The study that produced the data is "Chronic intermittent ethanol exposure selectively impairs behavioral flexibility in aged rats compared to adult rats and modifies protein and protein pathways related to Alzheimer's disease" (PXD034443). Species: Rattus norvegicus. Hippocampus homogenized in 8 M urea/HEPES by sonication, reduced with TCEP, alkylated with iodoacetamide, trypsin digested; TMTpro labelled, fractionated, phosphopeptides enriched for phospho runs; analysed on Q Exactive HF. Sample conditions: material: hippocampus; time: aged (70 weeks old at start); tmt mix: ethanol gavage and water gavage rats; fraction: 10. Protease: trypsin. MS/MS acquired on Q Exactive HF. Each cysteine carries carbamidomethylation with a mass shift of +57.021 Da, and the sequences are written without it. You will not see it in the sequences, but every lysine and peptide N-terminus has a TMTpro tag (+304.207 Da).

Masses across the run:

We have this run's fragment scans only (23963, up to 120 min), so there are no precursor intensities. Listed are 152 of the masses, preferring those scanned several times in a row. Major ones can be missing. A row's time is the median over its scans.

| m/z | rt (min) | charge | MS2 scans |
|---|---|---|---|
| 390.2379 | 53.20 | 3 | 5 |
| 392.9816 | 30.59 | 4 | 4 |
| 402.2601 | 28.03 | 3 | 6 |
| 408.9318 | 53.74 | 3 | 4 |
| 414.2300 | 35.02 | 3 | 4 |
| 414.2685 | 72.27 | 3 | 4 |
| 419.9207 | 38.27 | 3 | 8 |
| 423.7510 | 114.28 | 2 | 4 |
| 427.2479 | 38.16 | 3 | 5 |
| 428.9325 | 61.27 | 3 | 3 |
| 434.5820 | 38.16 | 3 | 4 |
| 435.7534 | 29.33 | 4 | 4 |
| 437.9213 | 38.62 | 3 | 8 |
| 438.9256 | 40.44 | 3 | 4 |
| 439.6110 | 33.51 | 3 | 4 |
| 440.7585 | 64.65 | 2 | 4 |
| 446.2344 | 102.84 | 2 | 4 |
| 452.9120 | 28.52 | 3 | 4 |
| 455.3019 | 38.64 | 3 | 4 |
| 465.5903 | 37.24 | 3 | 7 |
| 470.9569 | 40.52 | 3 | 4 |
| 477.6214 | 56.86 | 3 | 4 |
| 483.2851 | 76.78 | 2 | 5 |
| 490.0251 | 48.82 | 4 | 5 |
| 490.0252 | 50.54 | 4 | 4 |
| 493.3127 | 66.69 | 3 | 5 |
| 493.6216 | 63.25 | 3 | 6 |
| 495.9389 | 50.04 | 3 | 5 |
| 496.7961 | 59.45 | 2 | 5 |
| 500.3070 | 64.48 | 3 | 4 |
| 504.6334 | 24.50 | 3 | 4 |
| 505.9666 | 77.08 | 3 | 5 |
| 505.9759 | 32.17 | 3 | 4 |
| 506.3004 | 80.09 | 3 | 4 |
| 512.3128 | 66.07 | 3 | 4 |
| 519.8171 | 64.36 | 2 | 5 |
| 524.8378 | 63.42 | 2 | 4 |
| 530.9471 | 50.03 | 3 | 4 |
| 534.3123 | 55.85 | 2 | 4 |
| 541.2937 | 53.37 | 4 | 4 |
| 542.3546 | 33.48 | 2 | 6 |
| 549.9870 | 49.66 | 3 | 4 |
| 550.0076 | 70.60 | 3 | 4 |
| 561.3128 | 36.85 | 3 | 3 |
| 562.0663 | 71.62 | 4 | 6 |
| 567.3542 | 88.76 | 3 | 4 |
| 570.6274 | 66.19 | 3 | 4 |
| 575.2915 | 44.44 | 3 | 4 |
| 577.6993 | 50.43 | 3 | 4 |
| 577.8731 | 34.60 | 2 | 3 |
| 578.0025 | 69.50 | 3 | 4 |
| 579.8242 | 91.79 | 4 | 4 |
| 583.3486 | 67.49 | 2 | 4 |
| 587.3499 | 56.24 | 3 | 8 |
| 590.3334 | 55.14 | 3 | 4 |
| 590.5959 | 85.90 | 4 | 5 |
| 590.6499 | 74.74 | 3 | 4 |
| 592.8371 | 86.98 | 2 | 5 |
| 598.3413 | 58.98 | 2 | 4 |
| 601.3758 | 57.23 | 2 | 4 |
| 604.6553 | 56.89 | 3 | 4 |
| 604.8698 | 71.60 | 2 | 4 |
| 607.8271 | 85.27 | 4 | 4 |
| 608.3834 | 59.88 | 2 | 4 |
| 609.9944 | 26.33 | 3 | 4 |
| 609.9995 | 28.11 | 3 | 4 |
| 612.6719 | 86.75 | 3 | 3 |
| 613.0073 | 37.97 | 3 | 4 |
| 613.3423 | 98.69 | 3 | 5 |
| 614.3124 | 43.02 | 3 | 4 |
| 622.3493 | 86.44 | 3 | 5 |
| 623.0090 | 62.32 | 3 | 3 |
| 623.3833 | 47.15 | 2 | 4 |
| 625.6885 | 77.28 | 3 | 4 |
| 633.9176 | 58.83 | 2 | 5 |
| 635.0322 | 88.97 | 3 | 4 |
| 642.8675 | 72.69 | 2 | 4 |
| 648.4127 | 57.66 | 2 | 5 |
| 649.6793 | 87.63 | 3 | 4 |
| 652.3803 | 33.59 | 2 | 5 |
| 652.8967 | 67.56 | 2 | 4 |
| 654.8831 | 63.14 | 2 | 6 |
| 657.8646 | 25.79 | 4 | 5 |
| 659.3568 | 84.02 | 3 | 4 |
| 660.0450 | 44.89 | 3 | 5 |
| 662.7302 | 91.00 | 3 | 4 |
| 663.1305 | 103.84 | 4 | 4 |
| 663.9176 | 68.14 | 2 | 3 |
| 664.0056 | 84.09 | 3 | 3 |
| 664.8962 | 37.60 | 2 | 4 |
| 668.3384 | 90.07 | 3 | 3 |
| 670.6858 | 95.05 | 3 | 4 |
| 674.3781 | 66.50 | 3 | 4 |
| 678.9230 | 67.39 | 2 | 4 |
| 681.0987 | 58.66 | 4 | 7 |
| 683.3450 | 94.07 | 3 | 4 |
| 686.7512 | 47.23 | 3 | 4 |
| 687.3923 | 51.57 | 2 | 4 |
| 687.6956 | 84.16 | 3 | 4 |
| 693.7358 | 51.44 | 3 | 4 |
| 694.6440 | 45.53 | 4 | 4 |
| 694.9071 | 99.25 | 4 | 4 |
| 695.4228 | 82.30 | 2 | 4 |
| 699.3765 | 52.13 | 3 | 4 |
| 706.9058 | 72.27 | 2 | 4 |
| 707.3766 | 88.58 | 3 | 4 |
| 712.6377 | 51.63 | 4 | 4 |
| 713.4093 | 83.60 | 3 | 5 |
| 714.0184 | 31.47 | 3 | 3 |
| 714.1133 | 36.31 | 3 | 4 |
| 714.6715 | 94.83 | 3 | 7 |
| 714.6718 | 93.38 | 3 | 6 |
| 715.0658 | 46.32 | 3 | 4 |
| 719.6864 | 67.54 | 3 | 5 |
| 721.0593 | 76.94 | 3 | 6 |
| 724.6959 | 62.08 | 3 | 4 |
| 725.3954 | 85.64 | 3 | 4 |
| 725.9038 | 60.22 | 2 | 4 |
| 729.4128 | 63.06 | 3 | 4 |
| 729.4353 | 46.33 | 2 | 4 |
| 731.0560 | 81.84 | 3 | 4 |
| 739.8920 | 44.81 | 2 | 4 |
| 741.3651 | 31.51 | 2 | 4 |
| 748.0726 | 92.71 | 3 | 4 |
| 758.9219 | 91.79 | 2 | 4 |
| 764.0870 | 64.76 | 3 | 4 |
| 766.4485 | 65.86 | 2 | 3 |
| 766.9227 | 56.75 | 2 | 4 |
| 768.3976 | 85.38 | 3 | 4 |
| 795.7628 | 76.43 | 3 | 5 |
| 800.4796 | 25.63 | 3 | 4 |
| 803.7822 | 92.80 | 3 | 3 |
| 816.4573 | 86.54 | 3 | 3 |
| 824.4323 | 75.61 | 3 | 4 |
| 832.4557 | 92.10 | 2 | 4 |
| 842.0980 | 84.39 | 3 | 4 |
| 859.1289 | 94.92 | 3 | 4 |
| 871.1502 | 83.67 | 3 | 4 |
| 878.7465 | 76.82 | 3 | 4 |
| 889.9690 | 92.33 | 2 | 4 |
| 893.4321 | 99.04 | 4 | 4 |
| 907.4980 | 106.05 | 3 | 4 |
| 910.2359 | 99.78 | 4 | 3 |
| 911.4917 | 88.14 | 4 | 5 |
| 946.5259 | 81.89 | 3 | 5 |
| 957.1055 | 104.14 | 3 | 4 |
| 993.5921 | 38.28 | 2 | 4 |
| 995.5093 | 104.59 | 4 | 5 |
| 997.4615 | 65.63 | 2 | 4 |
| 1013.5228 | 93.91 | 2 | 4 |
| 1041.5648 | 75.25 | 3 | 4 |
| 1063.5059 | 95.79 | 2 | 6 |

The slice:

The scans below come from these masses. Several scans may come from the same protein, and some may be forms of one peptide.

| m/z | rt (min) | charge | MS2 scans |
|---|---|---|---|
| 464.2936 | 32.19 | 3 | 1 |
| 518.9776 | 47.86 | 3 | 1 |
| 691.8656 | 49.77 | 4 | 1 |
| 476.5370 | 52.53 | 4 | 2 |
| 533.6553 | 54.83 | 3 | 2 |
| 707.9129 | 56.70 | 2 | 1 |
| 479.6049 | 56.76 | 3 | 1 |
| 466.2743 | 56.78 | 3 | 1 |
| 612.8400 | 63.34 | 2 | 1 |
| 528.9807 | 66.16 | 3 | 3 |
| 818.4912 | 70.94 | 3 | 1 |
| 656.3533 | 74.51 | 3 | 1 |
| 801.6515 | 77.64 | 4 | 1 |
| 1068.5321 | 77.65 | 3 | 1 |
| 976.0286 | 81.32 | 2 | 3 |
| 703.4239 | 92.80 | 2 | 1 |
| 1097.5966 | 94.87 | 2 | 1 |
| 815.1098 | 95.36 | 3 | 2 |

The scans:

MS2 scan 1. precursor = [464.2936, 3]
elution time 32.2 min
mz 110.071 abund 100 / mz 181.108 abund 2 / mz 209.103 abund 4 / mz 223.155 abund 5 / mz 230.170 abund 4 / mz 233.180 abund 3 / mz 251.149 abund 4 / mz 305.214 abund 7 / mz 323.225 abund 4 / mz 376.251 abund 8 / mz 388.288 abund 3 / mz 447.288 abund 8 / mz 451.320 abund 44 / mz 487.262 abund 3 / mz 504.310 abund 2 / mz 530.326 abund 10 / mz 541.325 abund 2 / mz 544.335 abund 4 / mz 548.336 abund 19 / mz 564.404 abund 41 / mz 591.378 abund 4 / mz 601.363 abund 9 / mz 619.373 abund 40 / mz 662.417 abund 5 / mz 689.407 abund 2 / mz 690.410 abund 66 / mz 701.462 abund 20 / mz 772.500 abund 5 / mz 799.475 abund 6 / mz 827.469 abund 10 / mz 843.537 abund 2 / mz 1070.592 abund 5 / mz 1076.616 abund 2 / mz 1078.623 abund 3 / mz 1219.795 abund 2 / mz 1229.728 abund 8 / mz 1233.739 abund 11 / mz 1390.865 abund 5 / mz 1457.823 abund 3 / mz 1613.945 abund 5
Match: AATAAHLK
Certainty: 0.99
Annotated peaks: 451.320 y1 | 564.404 y2 | 701.462 y3 | 772.500 y4 | 843.537 y5 | 376.251 b1 | 447.288 b2 | 548.336 b3 | 619.373 b4 | 690.410 b5 | 827.469 b6 | 530.326 b3-H2O | 601.363 b4-H2O | 591.378 a4 | 662.417 a5 | 799.475 a6 | 1390.865 precursor | 181.108 internal AH-CO | 209.103 internal AH | 223.155 internal HL-CO | 251.149 internal HL | 110.071 imm. H | 305.214 tag ion

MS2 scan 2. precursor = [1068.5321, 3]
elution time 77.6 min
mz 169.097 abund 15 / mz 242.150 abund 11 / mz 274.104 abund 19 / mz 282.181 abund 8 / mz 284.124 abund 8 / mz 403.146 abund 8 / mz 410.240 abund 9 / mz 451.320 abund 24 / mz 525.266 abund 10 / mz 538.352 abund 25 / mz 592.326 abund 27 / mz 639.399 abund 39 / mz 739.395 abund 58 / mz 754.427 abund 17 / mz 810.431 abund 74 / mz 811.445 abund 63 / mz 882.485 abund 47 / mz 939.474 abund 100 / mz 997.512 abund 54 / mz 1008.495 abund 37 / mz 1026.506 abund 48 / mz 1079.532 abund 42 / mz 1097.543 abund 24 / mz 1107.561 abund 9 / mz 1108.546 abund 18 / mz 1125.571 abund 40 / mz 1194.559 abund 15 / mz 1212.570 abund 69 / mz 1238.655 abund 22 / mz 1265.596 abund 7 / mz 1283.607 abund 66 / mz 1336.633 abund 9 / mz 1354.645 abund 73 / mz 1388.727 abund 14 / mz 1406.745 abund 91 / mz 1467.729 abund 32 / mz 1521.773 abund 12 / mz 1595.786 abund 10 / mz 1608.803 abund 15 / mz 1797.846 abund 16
Match: GTEFAESADAALQSDPALQDAGDTSK
Certainty: 0.99
Annotated peaks: 451.320 y1 | 538.352 y2 | 639.399 y3 | 754.427 y4 | 811.445 y5 | 882.485 y6 | 997.512 y7 | 1125.571 y8 | 1238.655 y9 | 1406.745 y11 | 1521.773 y12 | 1608.803 y13 | 592.326 b3 | 739.395 b4 | 810.431 b5 | 939.474 b6 | 1026.506 b7 | 1097.543 b8 | 1212.570 b9 | 1283.607 b10 | 1354.645 b11 | 1467.729 b12 | 1595.786 b13 | 1797.846 b15 | 1107.561 y8-H2O | 1108.546 y8-NH3 | 1388.727 y11-H2O | 1008.495 b7-H2O | 1079.532 b8-H2O | 1194.559 b9-H2O | 1265.596 b10-H2O | 1336.633 b11-H2O | 169.097 internal PA | 242.150 internal LQ | 274.104 internal SAD | 282.181 internal PAL | 284.124 internal DPA | 403.146 internal ESAD | 410.240 internal PALQ | 525.266 internal PALQD

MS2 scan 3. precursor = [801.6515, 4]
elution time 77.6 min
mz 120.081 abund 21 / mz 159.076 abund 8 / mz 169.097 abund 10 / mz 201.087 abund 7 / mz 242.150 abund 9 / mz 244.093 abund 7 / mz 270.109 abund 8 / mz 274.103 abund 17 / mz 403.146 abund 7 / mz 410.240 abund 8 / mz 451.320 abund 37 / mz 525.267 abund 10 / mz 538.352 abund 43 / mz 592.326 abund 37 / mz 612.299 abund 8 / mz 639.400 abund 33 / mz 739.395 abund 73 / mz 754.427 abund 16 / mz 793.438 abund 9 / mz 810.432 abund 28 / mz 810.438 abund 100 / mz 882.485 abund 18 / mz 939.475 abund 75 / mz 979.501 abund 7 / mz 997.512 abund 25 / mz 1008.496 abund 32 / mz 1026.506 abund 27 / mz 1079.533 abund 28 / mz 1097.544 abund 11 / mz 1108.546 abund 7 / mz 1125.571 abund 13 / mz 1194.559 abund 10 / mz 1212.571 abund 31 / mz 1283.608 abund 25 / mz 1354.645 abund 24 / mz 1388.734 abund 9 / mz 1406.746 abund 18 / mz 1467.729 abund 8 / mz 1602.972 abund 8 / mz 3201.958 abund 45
The same neutral mass as scan 2, in a different charge state and at about the same time. Shared peaks include scan 2's y1, y2, y3, y4, y6, y7, y8 and y11.
Match: GTEFAESADAALQSDPALQDAGDTSK
Certainty: 0.99
Annotated peaks: 451.320 y1 | 538.352 y2 | 639.400 y3 | 754.427 y4 | 882.485 y6 | 997.512 y7 | 1125.571 y8 | 1406.746 y11 | 592.326 b3 | 739.395 b4 | 810.432 b5 | 939.475 b6 | 1026.506 b7 | 1097.544 b8 | 1212.571 b9 | 1283.608 b10 | 1354.645 b11 | 1467.729 b12 | 793.438 y5-H2O | 979.501 y7-H2O | 1108.546 y8-NH3 | 1388.734 y11-H2O | 1008.496 b7-H2O | 1079.533 b8-H2O | 1194.559 b9-H2O | 159.076 internal SA | 169.097 internal PA | 201.087 internal AE | 242.150 internal LQ | 244.093 internal QD | 274.103 internal SAD | 403.146 internal ESAD | 410.240 internal PALQ | 525.267 internal PALQD | 120.081 imm. F

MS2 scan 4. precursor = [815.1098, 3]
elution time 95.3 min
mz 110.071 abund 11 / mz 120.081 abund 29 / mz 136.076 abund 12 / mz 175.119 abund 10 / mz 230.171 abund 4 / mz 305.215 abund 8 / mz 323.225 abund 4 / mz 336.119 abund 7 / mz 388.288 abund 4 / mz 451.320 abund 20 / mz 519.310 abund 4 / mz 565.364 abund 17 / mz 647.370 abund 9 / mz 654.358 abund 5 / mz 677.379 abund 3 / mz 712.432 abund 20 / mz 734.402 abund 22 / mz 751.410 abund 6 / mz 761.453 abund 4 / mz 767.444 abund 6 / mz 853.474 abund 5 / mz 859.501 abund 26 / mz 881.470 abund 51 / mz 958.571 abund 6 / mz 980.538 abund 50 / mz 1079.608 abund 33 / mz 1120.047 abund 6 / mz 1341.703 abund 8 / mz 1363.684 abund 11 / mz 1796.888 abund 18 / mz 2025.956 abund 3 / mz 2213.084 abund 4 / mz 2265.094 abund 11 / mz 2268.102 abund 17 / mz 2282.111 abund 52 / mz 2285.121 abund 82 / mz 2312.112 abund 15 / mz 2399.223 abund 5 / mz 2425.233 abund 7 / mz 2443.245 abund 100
Match: VDGTGFVVYDGAVFFNK
Certainty: 0.99
Annotated peaks: 451.320 y1 | 565.364 y2 | 712.432 y3 | 859.501 y4 | 958.571 y5 | 519.310 b2 | 677.379 b4 | 734.402 b5 | 881.470 b6 | 980.538 b7 | 1079.608 b8 | 853.474 a6 | 336.119 internal YDG | 120.081 imm. F | 136.076 imm. Y | 305.215 tag ion

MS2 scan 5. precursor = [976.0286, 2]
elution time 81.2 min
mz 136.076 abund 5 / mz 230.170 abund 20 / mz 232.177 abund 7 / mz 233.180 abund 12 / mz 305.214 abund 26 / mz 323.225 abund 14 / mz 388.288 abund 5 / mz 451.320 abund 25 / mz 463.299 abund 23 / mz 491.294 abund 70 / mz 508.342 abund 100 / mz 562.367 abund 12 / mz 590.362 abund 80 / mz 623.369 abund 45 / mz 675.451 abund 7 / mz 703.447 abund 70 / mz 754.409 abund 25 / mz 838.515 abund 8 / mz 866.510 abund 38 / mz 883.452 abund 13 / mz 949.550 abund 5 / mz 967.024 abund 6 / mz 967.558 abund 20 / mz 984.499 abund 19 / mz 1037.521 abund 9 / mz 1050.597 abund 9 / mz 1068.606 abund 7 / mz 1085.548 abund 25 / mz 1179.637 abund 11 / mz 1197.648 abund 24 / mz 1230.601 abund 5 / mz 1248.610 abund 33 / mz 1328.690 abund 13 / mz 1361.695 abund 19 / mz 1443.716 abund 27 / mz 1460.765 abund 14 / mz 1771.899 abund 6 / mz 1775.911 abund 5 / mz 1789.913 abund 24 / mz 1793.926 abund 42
Match: WVIYTTEMN(deam)GK
Certainty: 0.99
Annotated peaks: 451.320 y1 | 508.342 y2 | 623.369 y3 | 754.409 y4 | 883.452 y5 | 984.499 y6 | 1085.548 y7 | 1248.610 y8 | 1361.695 y9 | 1460.765 y10 | 491.294 b1 | 590.362 b2 | 703.447 b3 | 866.510 b4 | 967.558 b5 | 1068.606 b6 | 1197.648 b7 | 1328.690 b8 | 1443.716 b9 | 1230.601 y8-H2O | 949.550 b5-H2O | 1050.597 b6-H2O | 1179.637 b7-H2O | 463.299 a1 | 562.367 a2 | 675.451 a3 | 838.515 a4 | 967.024 precursor-H2O++ | 136.076 imm. Y | 305.214 tag ion

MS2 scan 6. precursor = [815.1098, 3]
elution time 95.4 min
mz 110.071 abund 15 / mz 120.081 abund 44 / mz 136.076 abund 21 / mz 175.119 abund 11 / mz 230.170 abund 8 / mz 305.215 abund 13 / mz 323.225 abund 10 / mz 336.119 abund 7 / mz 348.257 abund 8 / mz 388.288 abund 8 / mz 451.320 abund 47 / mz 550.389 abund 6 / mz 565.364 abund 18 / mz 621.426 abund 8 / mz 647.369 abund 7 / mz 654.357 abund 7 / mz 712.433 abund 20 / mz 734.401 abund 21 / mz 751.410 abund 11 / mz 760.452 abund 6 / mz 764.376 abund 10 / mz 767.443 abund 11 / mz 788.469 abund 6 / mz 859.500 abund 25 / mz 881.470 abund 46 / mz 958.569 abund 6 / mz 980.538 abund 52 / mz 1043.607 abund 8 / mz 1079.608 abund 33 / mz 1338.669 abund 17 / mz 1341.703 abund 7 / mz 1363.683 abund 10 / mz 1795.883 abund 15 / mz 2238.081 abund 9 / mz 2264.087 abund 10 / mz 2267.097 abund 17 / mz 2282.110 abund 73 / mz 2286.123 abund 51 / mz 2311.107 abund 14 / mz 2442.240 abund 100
The same precursor as scan 4 and at about the same time. Recurring here: scan 4's b6, b7, b8, y1, y2, y3, y4 and y5.
Match: VDGTGFVVYDGAVFFNK
Certainty: 0.99
Annotated peaks: 451.320 y1 | 565.364 y2 | 712.433 y3 | 859.500 y4 | 958.569 y5 | 734.401 b5 | 881.470 b6 | 980.538 b7 | 1079.608 b8 | 336.119 internal YDG | 120.081 imm. F | 136.076 imm. Y | 305.215 tag ion

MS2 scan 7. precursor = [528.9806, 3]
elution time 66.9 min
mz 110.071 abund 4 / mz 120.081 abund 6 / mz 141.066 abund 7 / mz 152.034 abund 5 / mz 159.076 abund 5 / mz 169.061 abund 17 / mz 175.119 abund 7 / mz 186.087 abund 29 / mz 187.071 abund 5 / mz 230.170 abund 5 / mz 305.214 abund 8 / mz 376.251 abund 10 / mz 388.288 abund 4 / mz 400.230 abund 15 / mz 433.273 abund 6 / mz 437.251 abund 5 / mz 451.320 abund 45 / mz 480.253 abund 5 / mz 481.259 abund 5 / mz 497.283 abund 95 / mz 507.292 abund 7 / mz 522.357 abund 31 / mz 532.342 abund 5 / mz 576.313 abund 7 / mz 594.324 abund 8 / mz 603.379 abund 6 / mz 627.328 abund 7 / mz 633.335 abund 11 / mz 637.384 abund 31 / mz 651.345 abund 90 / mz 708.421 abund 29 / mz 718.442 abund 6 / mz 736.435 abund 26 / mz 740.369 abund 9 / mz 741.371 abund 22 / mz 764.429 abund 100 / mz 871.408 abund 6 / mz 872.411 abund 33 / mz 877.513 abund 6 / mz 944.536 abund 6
Match: SVCLLEQK
Certainty: 0.90
Annotated peaks: 451.320 y1 | 708.421 y3 | 651.345 b3 | 764.429 b4 | 877.513 b5 | 633.335 b3-H2O | 736.435 a4 | 305.214 tag ion

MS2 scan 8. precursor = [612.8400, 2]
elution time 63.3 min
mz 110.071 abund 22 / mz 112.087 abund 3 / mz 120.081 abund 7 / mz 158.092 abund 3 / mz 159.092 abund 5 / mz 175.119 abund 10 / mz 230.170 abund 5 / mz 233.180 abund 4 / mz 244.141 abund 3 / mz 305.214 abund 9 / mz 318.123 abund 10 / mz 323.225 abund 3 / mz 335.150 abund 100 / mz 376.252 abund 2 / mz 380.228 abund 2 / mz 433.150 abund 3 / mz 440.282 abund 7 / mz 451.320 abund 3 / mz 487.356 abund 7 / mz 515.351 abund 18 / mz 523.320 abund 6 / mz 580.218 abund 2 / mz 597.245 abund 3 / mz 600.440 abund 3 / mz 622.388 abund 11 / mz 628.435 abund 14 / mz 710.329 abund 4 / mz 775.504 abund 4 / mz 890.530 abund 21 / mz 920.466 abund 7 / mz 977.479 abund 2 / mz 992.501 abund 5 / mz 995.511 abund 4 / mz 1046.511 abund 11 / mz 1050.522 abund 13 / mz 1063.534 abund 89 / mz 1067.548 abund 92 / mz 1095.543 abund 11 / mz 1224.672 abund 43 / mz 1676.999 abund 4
Match: PIIFDCR
Certainty: 0.99
Annotated peaks: 175.119 y1 | 335.150 y2 | 597.245 y4 | 710.329 y5 | 515.351 b2 | 628.435 b3 | 775.504 b4 | 890.530 b5 | 158.092 y1-NH3 | 318.123 y2-NH3 | 433.150 y3-NH3 | 580.218 y4-NH3 | 487.356 a2 | 600.440 a3 | 1224.672 precursor | 112.087 imm. R-NH3 | 120.081 imm. F | 305.214 tag ion

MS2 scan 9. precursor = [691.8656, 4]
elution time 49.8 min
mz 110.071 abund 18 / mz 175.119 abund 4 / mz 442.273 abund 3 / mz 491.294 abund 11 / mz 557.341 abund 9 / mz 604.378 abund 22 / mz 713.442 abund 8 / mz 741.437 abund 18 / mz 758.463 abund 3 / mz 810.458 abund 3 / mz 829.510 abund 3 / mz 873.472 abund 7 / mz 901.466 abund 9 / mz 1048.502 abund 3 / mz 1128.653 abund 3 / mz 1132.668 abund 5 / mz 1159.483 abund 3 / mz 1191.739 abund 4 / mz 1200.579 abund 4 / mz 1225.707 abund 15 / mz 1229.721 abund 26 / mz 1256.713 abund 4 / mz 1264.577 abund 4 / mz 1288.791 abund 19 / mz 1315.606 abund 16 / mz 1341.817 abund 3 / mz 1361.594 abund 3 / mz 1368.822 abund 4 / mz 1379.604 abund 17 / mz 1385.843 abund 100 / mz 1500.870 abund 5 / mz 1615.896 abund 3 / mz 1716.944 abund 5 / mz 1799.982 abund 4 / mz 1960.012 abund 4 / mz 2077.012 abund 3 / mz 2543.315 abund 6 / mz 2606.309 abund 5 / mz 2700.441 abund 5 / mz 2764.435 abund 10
Match: WLHCM(ox)TDDPPTTKPLTAR
Certainty: 0.99
Annotated peaks: 175.119 y1 | 557.341 y5 | 1191.739 y8 | 1288.791 y9 | 1385.843 y10 | 1500.870 y11 | 1615.896 y12 | 1716.944 y13 | 491.294 b1 | 604.378 b2 | 741.437 b3 | 901.466 b4 | 1048.502 b5 | 1264.577 b7 | 1379.604 b8 | 442.273 y4-H2O | 1368.822 y10-NH3 | 1799.982 y14-CH4SO | 1960.012 y15-CH4SO | 1200.579 b7-CH4SO | 1315.606 b8-CH4SO | 1361.594 b8-H2O | 713.442 a3 | 873.472 a4 | 2764.435 precursor | 829.510 internal PPTTK | 110.071 imm. H

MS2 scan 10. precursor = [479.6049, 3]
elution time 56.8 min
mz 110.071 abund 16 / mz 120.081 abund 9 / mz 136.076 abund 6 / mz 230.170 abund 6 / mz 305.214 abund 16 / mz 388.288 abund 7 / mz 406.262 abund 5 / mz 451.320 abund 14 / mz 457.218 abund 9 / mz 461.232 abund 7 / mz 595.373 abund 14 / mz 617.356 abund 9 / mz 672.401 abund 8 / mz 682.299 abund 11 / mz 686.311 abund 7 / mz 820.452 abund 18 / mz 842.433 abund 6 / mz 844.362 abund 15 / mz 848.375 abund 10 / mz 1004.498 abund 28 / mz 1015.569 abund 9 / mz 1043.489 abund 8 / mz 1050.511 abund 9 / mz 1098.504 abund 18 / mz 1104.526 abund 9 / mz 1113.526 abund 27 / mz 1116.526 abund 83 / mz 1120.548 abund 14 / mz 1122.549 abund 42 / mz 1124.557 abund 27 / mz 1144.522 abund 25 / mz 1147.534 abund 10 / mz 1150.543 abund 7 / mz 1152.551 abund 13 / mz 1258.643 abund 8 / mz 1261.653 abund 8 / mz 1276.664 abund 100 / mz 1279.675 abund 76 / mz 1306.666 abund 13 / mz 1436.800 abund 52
Match: TIWDGSK plus a sodium ion in place of a proton (+21.982 Da), site not determined
Certainty: 0.40
Other candidates: something else 0.60
Annotated peaks: 451.320 y1 | 595.373 y3 | 406.262 b1 | 842.433 b4 | 1436.800 precursor | 305.214 tag ion

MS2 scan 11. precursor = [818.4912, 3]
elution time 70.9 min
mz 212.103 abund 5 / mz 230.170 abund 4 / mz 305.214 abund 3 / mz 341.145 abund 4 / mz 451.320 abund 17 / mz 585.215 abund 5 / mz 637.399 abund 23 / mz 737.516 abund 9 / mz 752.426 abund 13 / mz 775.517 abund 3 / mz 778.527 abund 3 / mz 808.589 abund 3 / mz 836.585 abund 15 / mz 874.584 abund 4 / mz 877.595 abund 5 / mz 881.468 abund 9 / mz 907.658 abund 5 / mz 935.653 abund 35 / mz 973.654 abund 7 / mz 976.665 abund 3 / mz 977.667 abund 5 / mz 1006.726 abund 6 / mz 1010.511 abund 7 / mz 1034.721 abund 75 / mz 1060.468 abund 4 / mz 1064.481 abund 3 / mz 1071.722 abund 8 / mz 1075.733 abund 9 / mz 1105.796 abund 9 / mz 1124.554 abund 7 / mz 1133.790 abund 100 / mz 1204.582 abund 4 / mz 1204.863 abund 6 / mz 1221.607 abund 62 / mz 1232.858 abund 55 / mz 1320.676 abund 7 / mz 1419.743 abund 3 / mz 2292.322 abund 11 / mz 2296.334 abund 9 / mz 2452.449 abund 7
Match: KVVVVVPNEEDWK
Certainty: 0.99
Annotated peaks: 451.320 y1 | 637.399 y2 | 752.426 y3 | 881.468 y4 | 1010.511 y5 | 1124.554 y6 | 1221.607 y7 | 1320.676 y8 | 1419.743 y9 | 737.516 b1 | 836.585 b2 | 935.653 b3 | 1034.721 b4 | 1133.790 b5 | 1232.858 b6 | 1204.582 y7-NH3 | 808.589 a2 | 907.658 a3 | 1006.726 a4 | 1105.796 a5 | 1204.863 a6 | 212.103 internal PN | 341.145 internal PNE | 585.215 internal PNEED | 305.214 tag ion

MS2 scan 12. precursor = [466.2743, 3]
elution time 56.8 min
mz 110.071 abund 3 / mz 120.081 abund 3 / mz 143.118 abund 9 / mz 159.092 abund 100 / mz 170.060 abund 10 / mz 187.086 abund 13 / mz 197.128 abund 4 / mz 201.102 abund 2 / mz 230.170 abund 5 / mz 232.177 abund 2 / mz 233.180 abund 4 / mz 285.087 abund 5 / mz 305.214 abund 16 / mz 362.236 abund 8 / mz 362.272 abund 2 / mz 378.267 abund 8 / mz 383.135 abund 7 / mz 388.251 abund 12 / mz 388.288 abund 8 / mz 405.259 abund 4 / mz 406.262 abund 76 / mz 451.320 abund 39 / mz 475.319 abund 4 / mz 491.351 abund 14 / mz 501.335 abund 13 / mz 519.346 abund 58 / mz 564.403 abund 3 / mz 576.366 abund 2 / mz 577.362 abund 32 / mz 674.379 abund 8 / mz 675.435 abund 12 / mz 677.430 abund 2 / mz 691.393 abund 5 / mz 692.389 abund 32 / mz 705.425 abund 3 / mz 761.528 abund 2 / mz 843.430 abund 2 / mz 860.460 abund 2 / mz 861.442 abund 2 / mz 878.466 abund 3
Match: TIWDGS(-h2o)K
Certainty: 0.85
Other candidates: something else 0.15
Annotated peaks: 451.320 y1 | 577.362 y3 | 692.389 y4 | 878.466 y5 | 406.262 b1 | 519.346 b2 | 705.425 b3 | 674.379 y4-H2O | 860.460 y5-H2O | 861.442 y5-NH3 | 501.335 b2-H2O | 378.267 a1 | 491.351 a2 | 677.430 a3 | 159.092 imm. W | 305.214 tag ion

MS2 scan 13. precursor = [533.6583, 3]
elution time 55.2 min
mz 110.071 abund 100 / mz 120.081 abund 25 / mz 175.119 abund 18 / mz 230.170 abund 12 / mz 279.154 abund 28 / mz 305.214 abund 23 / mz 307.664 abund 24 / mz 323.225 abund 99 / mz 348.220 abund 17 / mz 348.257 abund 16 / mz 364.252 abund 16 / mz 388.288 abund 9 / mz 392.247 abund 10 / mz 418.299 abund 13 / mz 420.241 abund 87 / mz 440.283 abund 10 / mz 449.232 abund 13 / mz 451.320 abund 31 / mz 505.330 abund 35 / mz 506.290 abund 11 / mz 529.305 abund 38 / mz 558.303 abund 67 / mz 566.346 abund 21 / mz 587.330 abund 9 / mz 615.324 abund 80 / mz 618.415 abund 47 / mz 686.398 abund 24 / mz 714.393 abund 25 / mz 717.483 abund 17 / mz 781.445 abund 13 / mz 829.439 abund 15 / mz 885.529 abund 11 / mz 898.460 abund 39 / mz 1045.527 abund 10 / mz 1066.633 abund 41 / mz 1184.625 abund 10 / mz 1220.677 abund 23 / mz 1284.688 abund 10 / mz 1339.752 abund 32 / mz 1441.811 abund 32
Match: SILVTSQDK
Certainty: 0.99
Annotated peaks: 451.320 y1 | 566.346 y2 | 392.247 b1 | 505.330 b2 | 618.415 b3 | 717.483 b4 | 364.252 a1 | 305.214 tag ion

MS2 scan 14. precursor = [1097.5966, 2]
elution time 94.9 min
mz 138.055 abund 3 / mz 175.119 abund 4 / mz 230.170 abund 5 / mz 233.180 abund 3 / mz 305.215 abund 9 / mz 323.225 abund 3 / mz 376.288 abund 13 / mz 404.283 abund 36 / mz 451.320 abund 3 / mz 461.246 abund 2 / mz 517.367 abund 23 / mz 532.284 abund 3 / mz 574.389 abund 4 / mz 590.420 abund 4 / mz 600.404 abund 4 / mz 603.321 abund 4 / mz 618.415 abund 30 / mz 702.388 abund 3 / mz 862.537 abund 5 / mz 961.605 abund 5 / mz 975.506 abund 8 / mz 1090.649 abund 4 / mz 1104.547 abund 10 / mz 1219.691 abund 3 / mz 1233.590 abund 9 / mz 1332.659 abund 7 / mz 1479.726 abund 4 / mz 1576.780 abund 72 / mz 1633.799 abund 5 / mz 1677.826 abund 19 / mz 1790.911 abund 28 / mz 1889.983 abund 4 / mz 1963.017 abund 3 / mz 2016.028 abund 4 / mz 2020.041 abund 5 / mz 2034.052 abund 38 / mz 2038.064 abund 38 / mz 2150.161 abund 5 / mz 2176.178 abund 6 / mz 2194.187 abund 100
Match: VLTPFVEECLVAAAGGTR
Certainty: 0.99
Annotated peaks: 175.119 y1 | 461.246 y5 | 532.284 y6 | 603.321 y7 | 702.388 y8 | 975.506 y10 | 1104.547 y11 | 1233.590 y12 | 1332.659 y13 | 1479.726 y14 | 1576.780 y15 | 1677.826 y16 | 1790.911 y17 | 404.283 b1 | 517.367 b2 | 618.415 b3 | 862.537 b5 | 961.605 b6 | 1090.649 b7 | 1219.691 b8 | 600.404 b3-H2O | 376.288 a1 | 590.420 a3 | 2194.187 precursor | 305.215 tag ion

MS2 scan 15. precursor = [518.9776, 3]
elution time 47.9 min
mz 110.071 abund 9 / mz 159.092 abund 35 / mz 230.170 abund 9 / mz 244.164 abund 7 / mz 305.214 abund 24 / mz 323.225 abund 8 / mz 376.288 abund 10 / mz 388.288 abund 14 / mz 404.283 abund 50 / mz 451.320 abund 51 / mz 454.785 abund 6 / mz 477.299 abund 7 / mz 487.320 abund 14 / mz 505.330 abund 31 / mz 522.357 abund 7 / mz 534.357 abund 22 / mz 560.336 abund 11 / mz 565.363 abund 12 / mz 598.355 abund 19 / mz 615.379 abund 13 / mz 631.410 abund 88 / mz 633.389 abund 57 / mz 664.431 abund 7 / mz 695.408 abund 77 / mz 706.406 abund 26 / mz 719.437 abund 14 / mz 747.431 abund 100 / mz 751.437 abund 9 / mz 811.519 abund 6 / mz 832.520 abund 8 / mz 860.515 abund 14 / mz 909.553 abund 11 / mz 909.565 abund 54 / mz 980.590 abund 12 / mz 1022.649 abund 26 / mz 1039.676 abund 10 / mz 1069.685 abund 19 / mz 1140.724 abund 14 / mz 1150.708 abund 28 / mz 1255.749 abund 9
Match: VTQNLPM(ox)K
Certainty: 0.99
Annotated peaks: 451.320 y1 | 598.355 y2 | 695.408 y3 | 404.283 b1 | 505.330 b2 | 633.389 b3 | 747.431 b4 | 860.515 b5 | 534.357 y2-CH4SO | 631.410 y3-CH4SO | 487.320 b2-H2O | 615.379 b3-H2O | 376.288 a1 | 719.437 a4 | 832.520 a5 | 305.214 tag ion

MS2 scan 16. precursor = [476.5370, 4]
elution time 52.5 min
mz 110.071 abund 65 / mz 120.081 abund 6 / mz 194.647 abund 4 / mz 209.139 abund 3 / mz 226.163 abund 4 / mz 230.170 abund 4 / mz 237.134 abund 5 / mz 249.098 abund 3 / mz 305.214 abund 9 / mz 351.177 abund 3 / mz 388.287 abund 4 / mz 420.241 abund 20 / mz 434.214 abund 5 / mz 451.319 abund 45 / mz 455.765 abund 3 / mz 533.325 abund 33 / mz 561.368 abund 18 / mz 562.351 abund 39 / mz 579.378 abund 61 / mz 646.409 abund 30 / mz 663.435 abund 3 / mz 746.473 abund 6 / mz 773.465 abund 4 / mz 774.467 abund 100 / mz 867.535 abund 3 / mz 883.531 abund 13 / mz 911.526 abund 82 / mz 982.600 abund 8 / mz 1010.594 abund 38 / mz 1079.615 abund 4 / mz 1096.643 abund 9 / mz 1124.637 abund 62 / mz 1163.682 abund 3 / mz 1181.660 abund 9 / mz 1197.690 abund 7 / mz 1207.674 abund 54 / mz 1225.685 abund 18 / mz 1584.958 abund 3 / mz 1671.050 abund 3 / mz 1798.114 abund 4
Match: DLLQHVNTVQK
Certainty: 0.99
Annotated peaks: 451.319 y1 | 226.163 y1++ | 579.378 y2 | 420.241 b1 | 533.325 b2 | 646.409 b3 | 774.467 b4 | 911.526 b5 | 1010.594 b6 | 1124.637 b7 | 1225.685 b8 | 561.368 y2-H2O | 562.351 y2-NH3 | 1207.674 b8-H2O | 746.473 a4 | 883.531 a5 | 982.600 a6 | 1096.643 a7 | 1197.690 a8 | 209.139 internal HV-CO | 237.134 internal HV | 351.177 internal HVN | 110.071 imm. H | 305.214 tag ion

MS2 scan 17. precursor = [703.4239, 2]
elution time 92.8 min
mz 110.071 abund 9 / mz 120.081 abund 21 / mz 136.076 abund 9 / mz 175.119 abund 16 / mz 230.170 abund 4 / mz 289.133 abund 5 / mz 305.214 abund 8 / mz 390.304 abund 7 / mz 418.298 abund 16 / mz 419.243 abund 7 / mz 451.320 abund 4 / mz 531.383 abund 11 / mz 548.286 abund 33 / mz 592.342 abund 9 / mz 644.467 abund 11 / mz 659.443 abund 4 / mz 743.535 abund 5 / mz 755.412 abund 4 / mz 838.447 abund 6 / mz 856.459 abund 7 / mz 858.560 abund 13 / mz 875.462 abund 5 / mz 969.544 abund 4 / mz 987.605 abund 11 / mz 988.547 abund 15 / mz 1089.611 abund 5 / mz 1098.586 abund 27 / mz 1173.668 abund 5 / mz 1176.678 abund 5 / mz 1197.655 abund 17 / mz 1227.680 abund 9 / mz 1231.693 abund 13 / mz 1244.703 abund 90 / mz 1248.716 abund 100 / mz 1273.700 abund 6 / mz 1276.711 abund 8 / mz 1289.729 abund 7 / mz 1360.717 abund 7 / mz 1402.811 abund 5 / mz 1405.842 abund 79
Match: ILLVDEIMR
Certainty: 0.99
Annotated peaks: 175.119 y1 | 419.243 y3 | 548.286 y4 | 875.462 y7 | 988.547 y8 | 418.298 b1 | 531.383 b2 | 644.467 b3 | 743.535 b4 | 858.560 b5 | 987.605 b6 | 289.133 y2-NH3 | 390.304 a1 | 1405.842 precursor | 305.214 tag ion

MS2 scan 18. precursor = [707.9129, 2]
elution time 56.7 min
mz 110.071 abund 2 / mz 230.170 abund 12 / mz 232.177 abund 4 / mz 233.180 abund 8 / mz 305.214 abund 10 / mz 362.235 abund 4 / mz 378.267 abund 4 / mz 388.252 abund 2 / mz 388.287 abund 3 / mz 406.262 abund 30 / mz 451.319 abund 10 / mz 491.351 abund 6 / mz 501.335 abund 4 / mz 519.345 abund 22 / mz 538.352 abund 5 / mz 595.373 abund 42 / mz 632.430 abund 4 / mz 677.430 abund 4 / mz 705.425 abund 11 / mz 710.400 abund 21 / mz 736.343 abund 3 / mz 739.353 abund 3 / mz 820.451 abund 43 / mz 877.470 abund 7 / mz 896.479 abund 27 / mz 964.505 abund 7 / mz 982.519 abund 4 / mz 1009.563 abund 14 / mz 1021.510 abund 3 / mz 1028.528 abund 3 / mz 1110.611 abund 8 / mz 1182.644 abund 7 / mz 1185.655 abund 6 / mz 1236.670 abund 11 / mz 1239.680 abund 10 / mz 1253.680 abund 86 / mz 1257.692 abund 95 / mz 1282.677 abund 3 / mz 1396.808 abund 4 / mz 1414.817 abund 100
Relative to scan 12, the neutral mass is about 18.01 Da heavier. Shared peaks include that scan's b1, b2, b3 and y1. Shifted by that mass: scan 12's y3 to 595.373, y4 to 710.400, y5 to 896.479.
Match: TIWDGSK
Certainty: 0.99
Annotated peaks: 451.319 y1 | 538.352 y2 | 595.373 y3 | 710.400 y4 | 896.479 y5 | 1009.563 y6 | 406.262 b1 | 519.345 b2 | 705.425 b3 | 820.451 b4 | 877.470 b5 | 964.505 b6 | 501.335 b2-H2O | 378.267 a1 | 491.351 a2 | 677.430 a3 | 1414.817 precursor | 305.214 tag ion

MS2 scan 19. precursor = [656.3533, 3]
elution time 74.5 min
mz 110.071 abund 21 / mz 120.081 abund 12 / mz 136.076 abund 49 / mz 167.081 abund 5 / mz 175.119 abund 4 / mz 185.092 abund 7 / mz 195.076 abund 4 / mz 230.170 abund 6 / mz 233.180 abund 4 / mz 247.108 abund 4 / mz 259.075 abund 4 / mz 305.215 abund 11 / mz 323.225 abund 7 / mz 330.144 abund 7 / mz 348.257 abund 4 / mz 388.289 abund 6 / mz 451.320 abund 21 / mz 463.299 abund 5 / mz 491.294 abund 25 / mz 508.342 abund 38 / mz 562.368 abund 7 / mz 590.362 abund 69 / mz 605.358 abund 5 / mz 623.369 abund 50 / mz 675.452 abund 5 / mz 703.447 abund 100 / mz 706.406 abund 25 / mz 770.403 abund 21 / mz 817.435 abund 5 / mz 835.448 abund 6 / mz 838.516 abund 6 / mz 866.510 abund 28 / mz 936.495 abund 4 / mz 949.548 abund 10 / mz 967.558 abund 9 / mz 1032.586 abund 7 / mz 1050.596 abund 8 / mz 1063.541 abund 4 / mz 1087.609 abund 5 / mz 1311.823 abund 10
Relative to scan 5, the neutral mass is about 16.00 Da heavier. The peaks in common include scan 5's b1, b2, b3, b4, b5, y1, y2 and y3. Moved by the same mass: scan 5's y4 to 770.403.
Match: WVIYTTEM(ox)N(deam)GK
Certainty: 0.99
Annotated peaks: 451.320 y1 | 508.342 y2 | 623.369 y3 | 770.403 y4 | 491.294 b1 | 590.362 b2 | 703.447 b3 | 866.510 b4 | 967.558 b5 | 605.358 y3-H2O | 706.406 y4-CH4SO | 835.448 y5-CH4SO | 936.495 y6-CH4SO | 949.548 b5-H2O | 1050.596 b6-H2O | 463.299 a1 | 562.368 a2 | 675.452 a3 | 838.516 a4 | 136.076 imm. Y | 305.215 tag ion

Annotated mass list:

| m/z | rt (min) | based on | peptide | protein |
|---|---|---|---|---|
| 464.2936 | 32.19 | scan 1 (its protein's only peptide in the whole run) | AATAAHLK | Ubr3 (rests on one peptide) |
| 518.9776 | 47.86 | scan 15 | VTQNLPM(ox)K | Hnrnpul2 |
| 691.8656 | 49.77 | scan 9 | WLHCM(ox)TDDPPTTKPLTAR | Ndufa12 |
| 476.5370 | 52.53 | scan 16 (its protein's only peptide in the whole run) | DLLQHVNTVQK | Mgll (rests on one peptide) |
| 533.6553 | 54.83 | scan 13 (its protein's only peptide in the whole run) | SILVTSQDK | Ralgds (rests on one peptide) |
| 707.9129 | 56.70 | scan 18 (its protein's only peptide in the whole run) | TIWDGSK | Cap2 (rests on one peptide) |
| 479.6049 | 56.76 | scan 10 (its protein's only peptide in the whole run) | TIWDGSK plus a sodium ion in place of a proton (+21.982 Da), site not determined (only a guess) | Cap2, if the peptide is right (rests on one peptide) |
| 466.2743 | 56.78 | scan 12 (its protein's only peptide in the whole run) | TIWDGS(-h2o)K | Cap2 (rests on one peptide) |
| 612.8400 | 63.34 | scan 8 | PIIFDCR | Phb1 |
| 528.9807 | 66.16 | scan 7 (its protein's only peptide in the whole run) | SVCLLEQK | Zfp704 (rests on one peptide) |
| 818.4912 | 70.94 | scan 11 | KVVVVVPNEEDWK | Hnrnpul2 |
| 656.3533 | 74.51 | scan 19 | WVIYTTEM(ox)N(deam)GK | Ndufa12 |
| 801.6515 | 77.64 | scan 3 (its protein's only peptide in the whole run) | GTEFAESADAALQSDPALQDAGDTSK | Gypc (rests on one peptide) |
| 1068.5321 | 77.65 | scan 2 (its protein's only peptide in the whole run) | GTEFAESADAALQSDPALQDAGDTSK | Gypc (rests on one peptide) |
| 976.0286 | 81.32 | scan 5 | WVIYTTEMN(deam)GK | Ndufa12 |
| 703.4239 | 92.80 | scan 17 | ILLVDEIMR | Cct6a |
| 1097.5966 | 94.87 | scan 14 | VLTPFVEECLVAAAGGTR | Slc25a13 |
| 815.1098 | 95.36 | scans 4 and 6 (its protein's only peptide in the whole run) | VDGTGFVVYDGAVFFNK | Adgrl2 (rests on one peptide) |

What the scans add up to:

- Scans 5, 9 and 19: 2 peptides of NADH dehydrogenase [ubiquinone] 1 alpha subcomplex subunit 12 (Ndufa12, F1LXA0). These scans cover residues 65-75 and 93-110 of its 149 residues.
- Scans 11 and 15: 2 peptides of Heterogeneous nuclear ribonucleoprotein U-like protein 2 (Hnrnpul2, A6HZV0). These scans cover residues 309-316 and 569-581 of its 758 residues.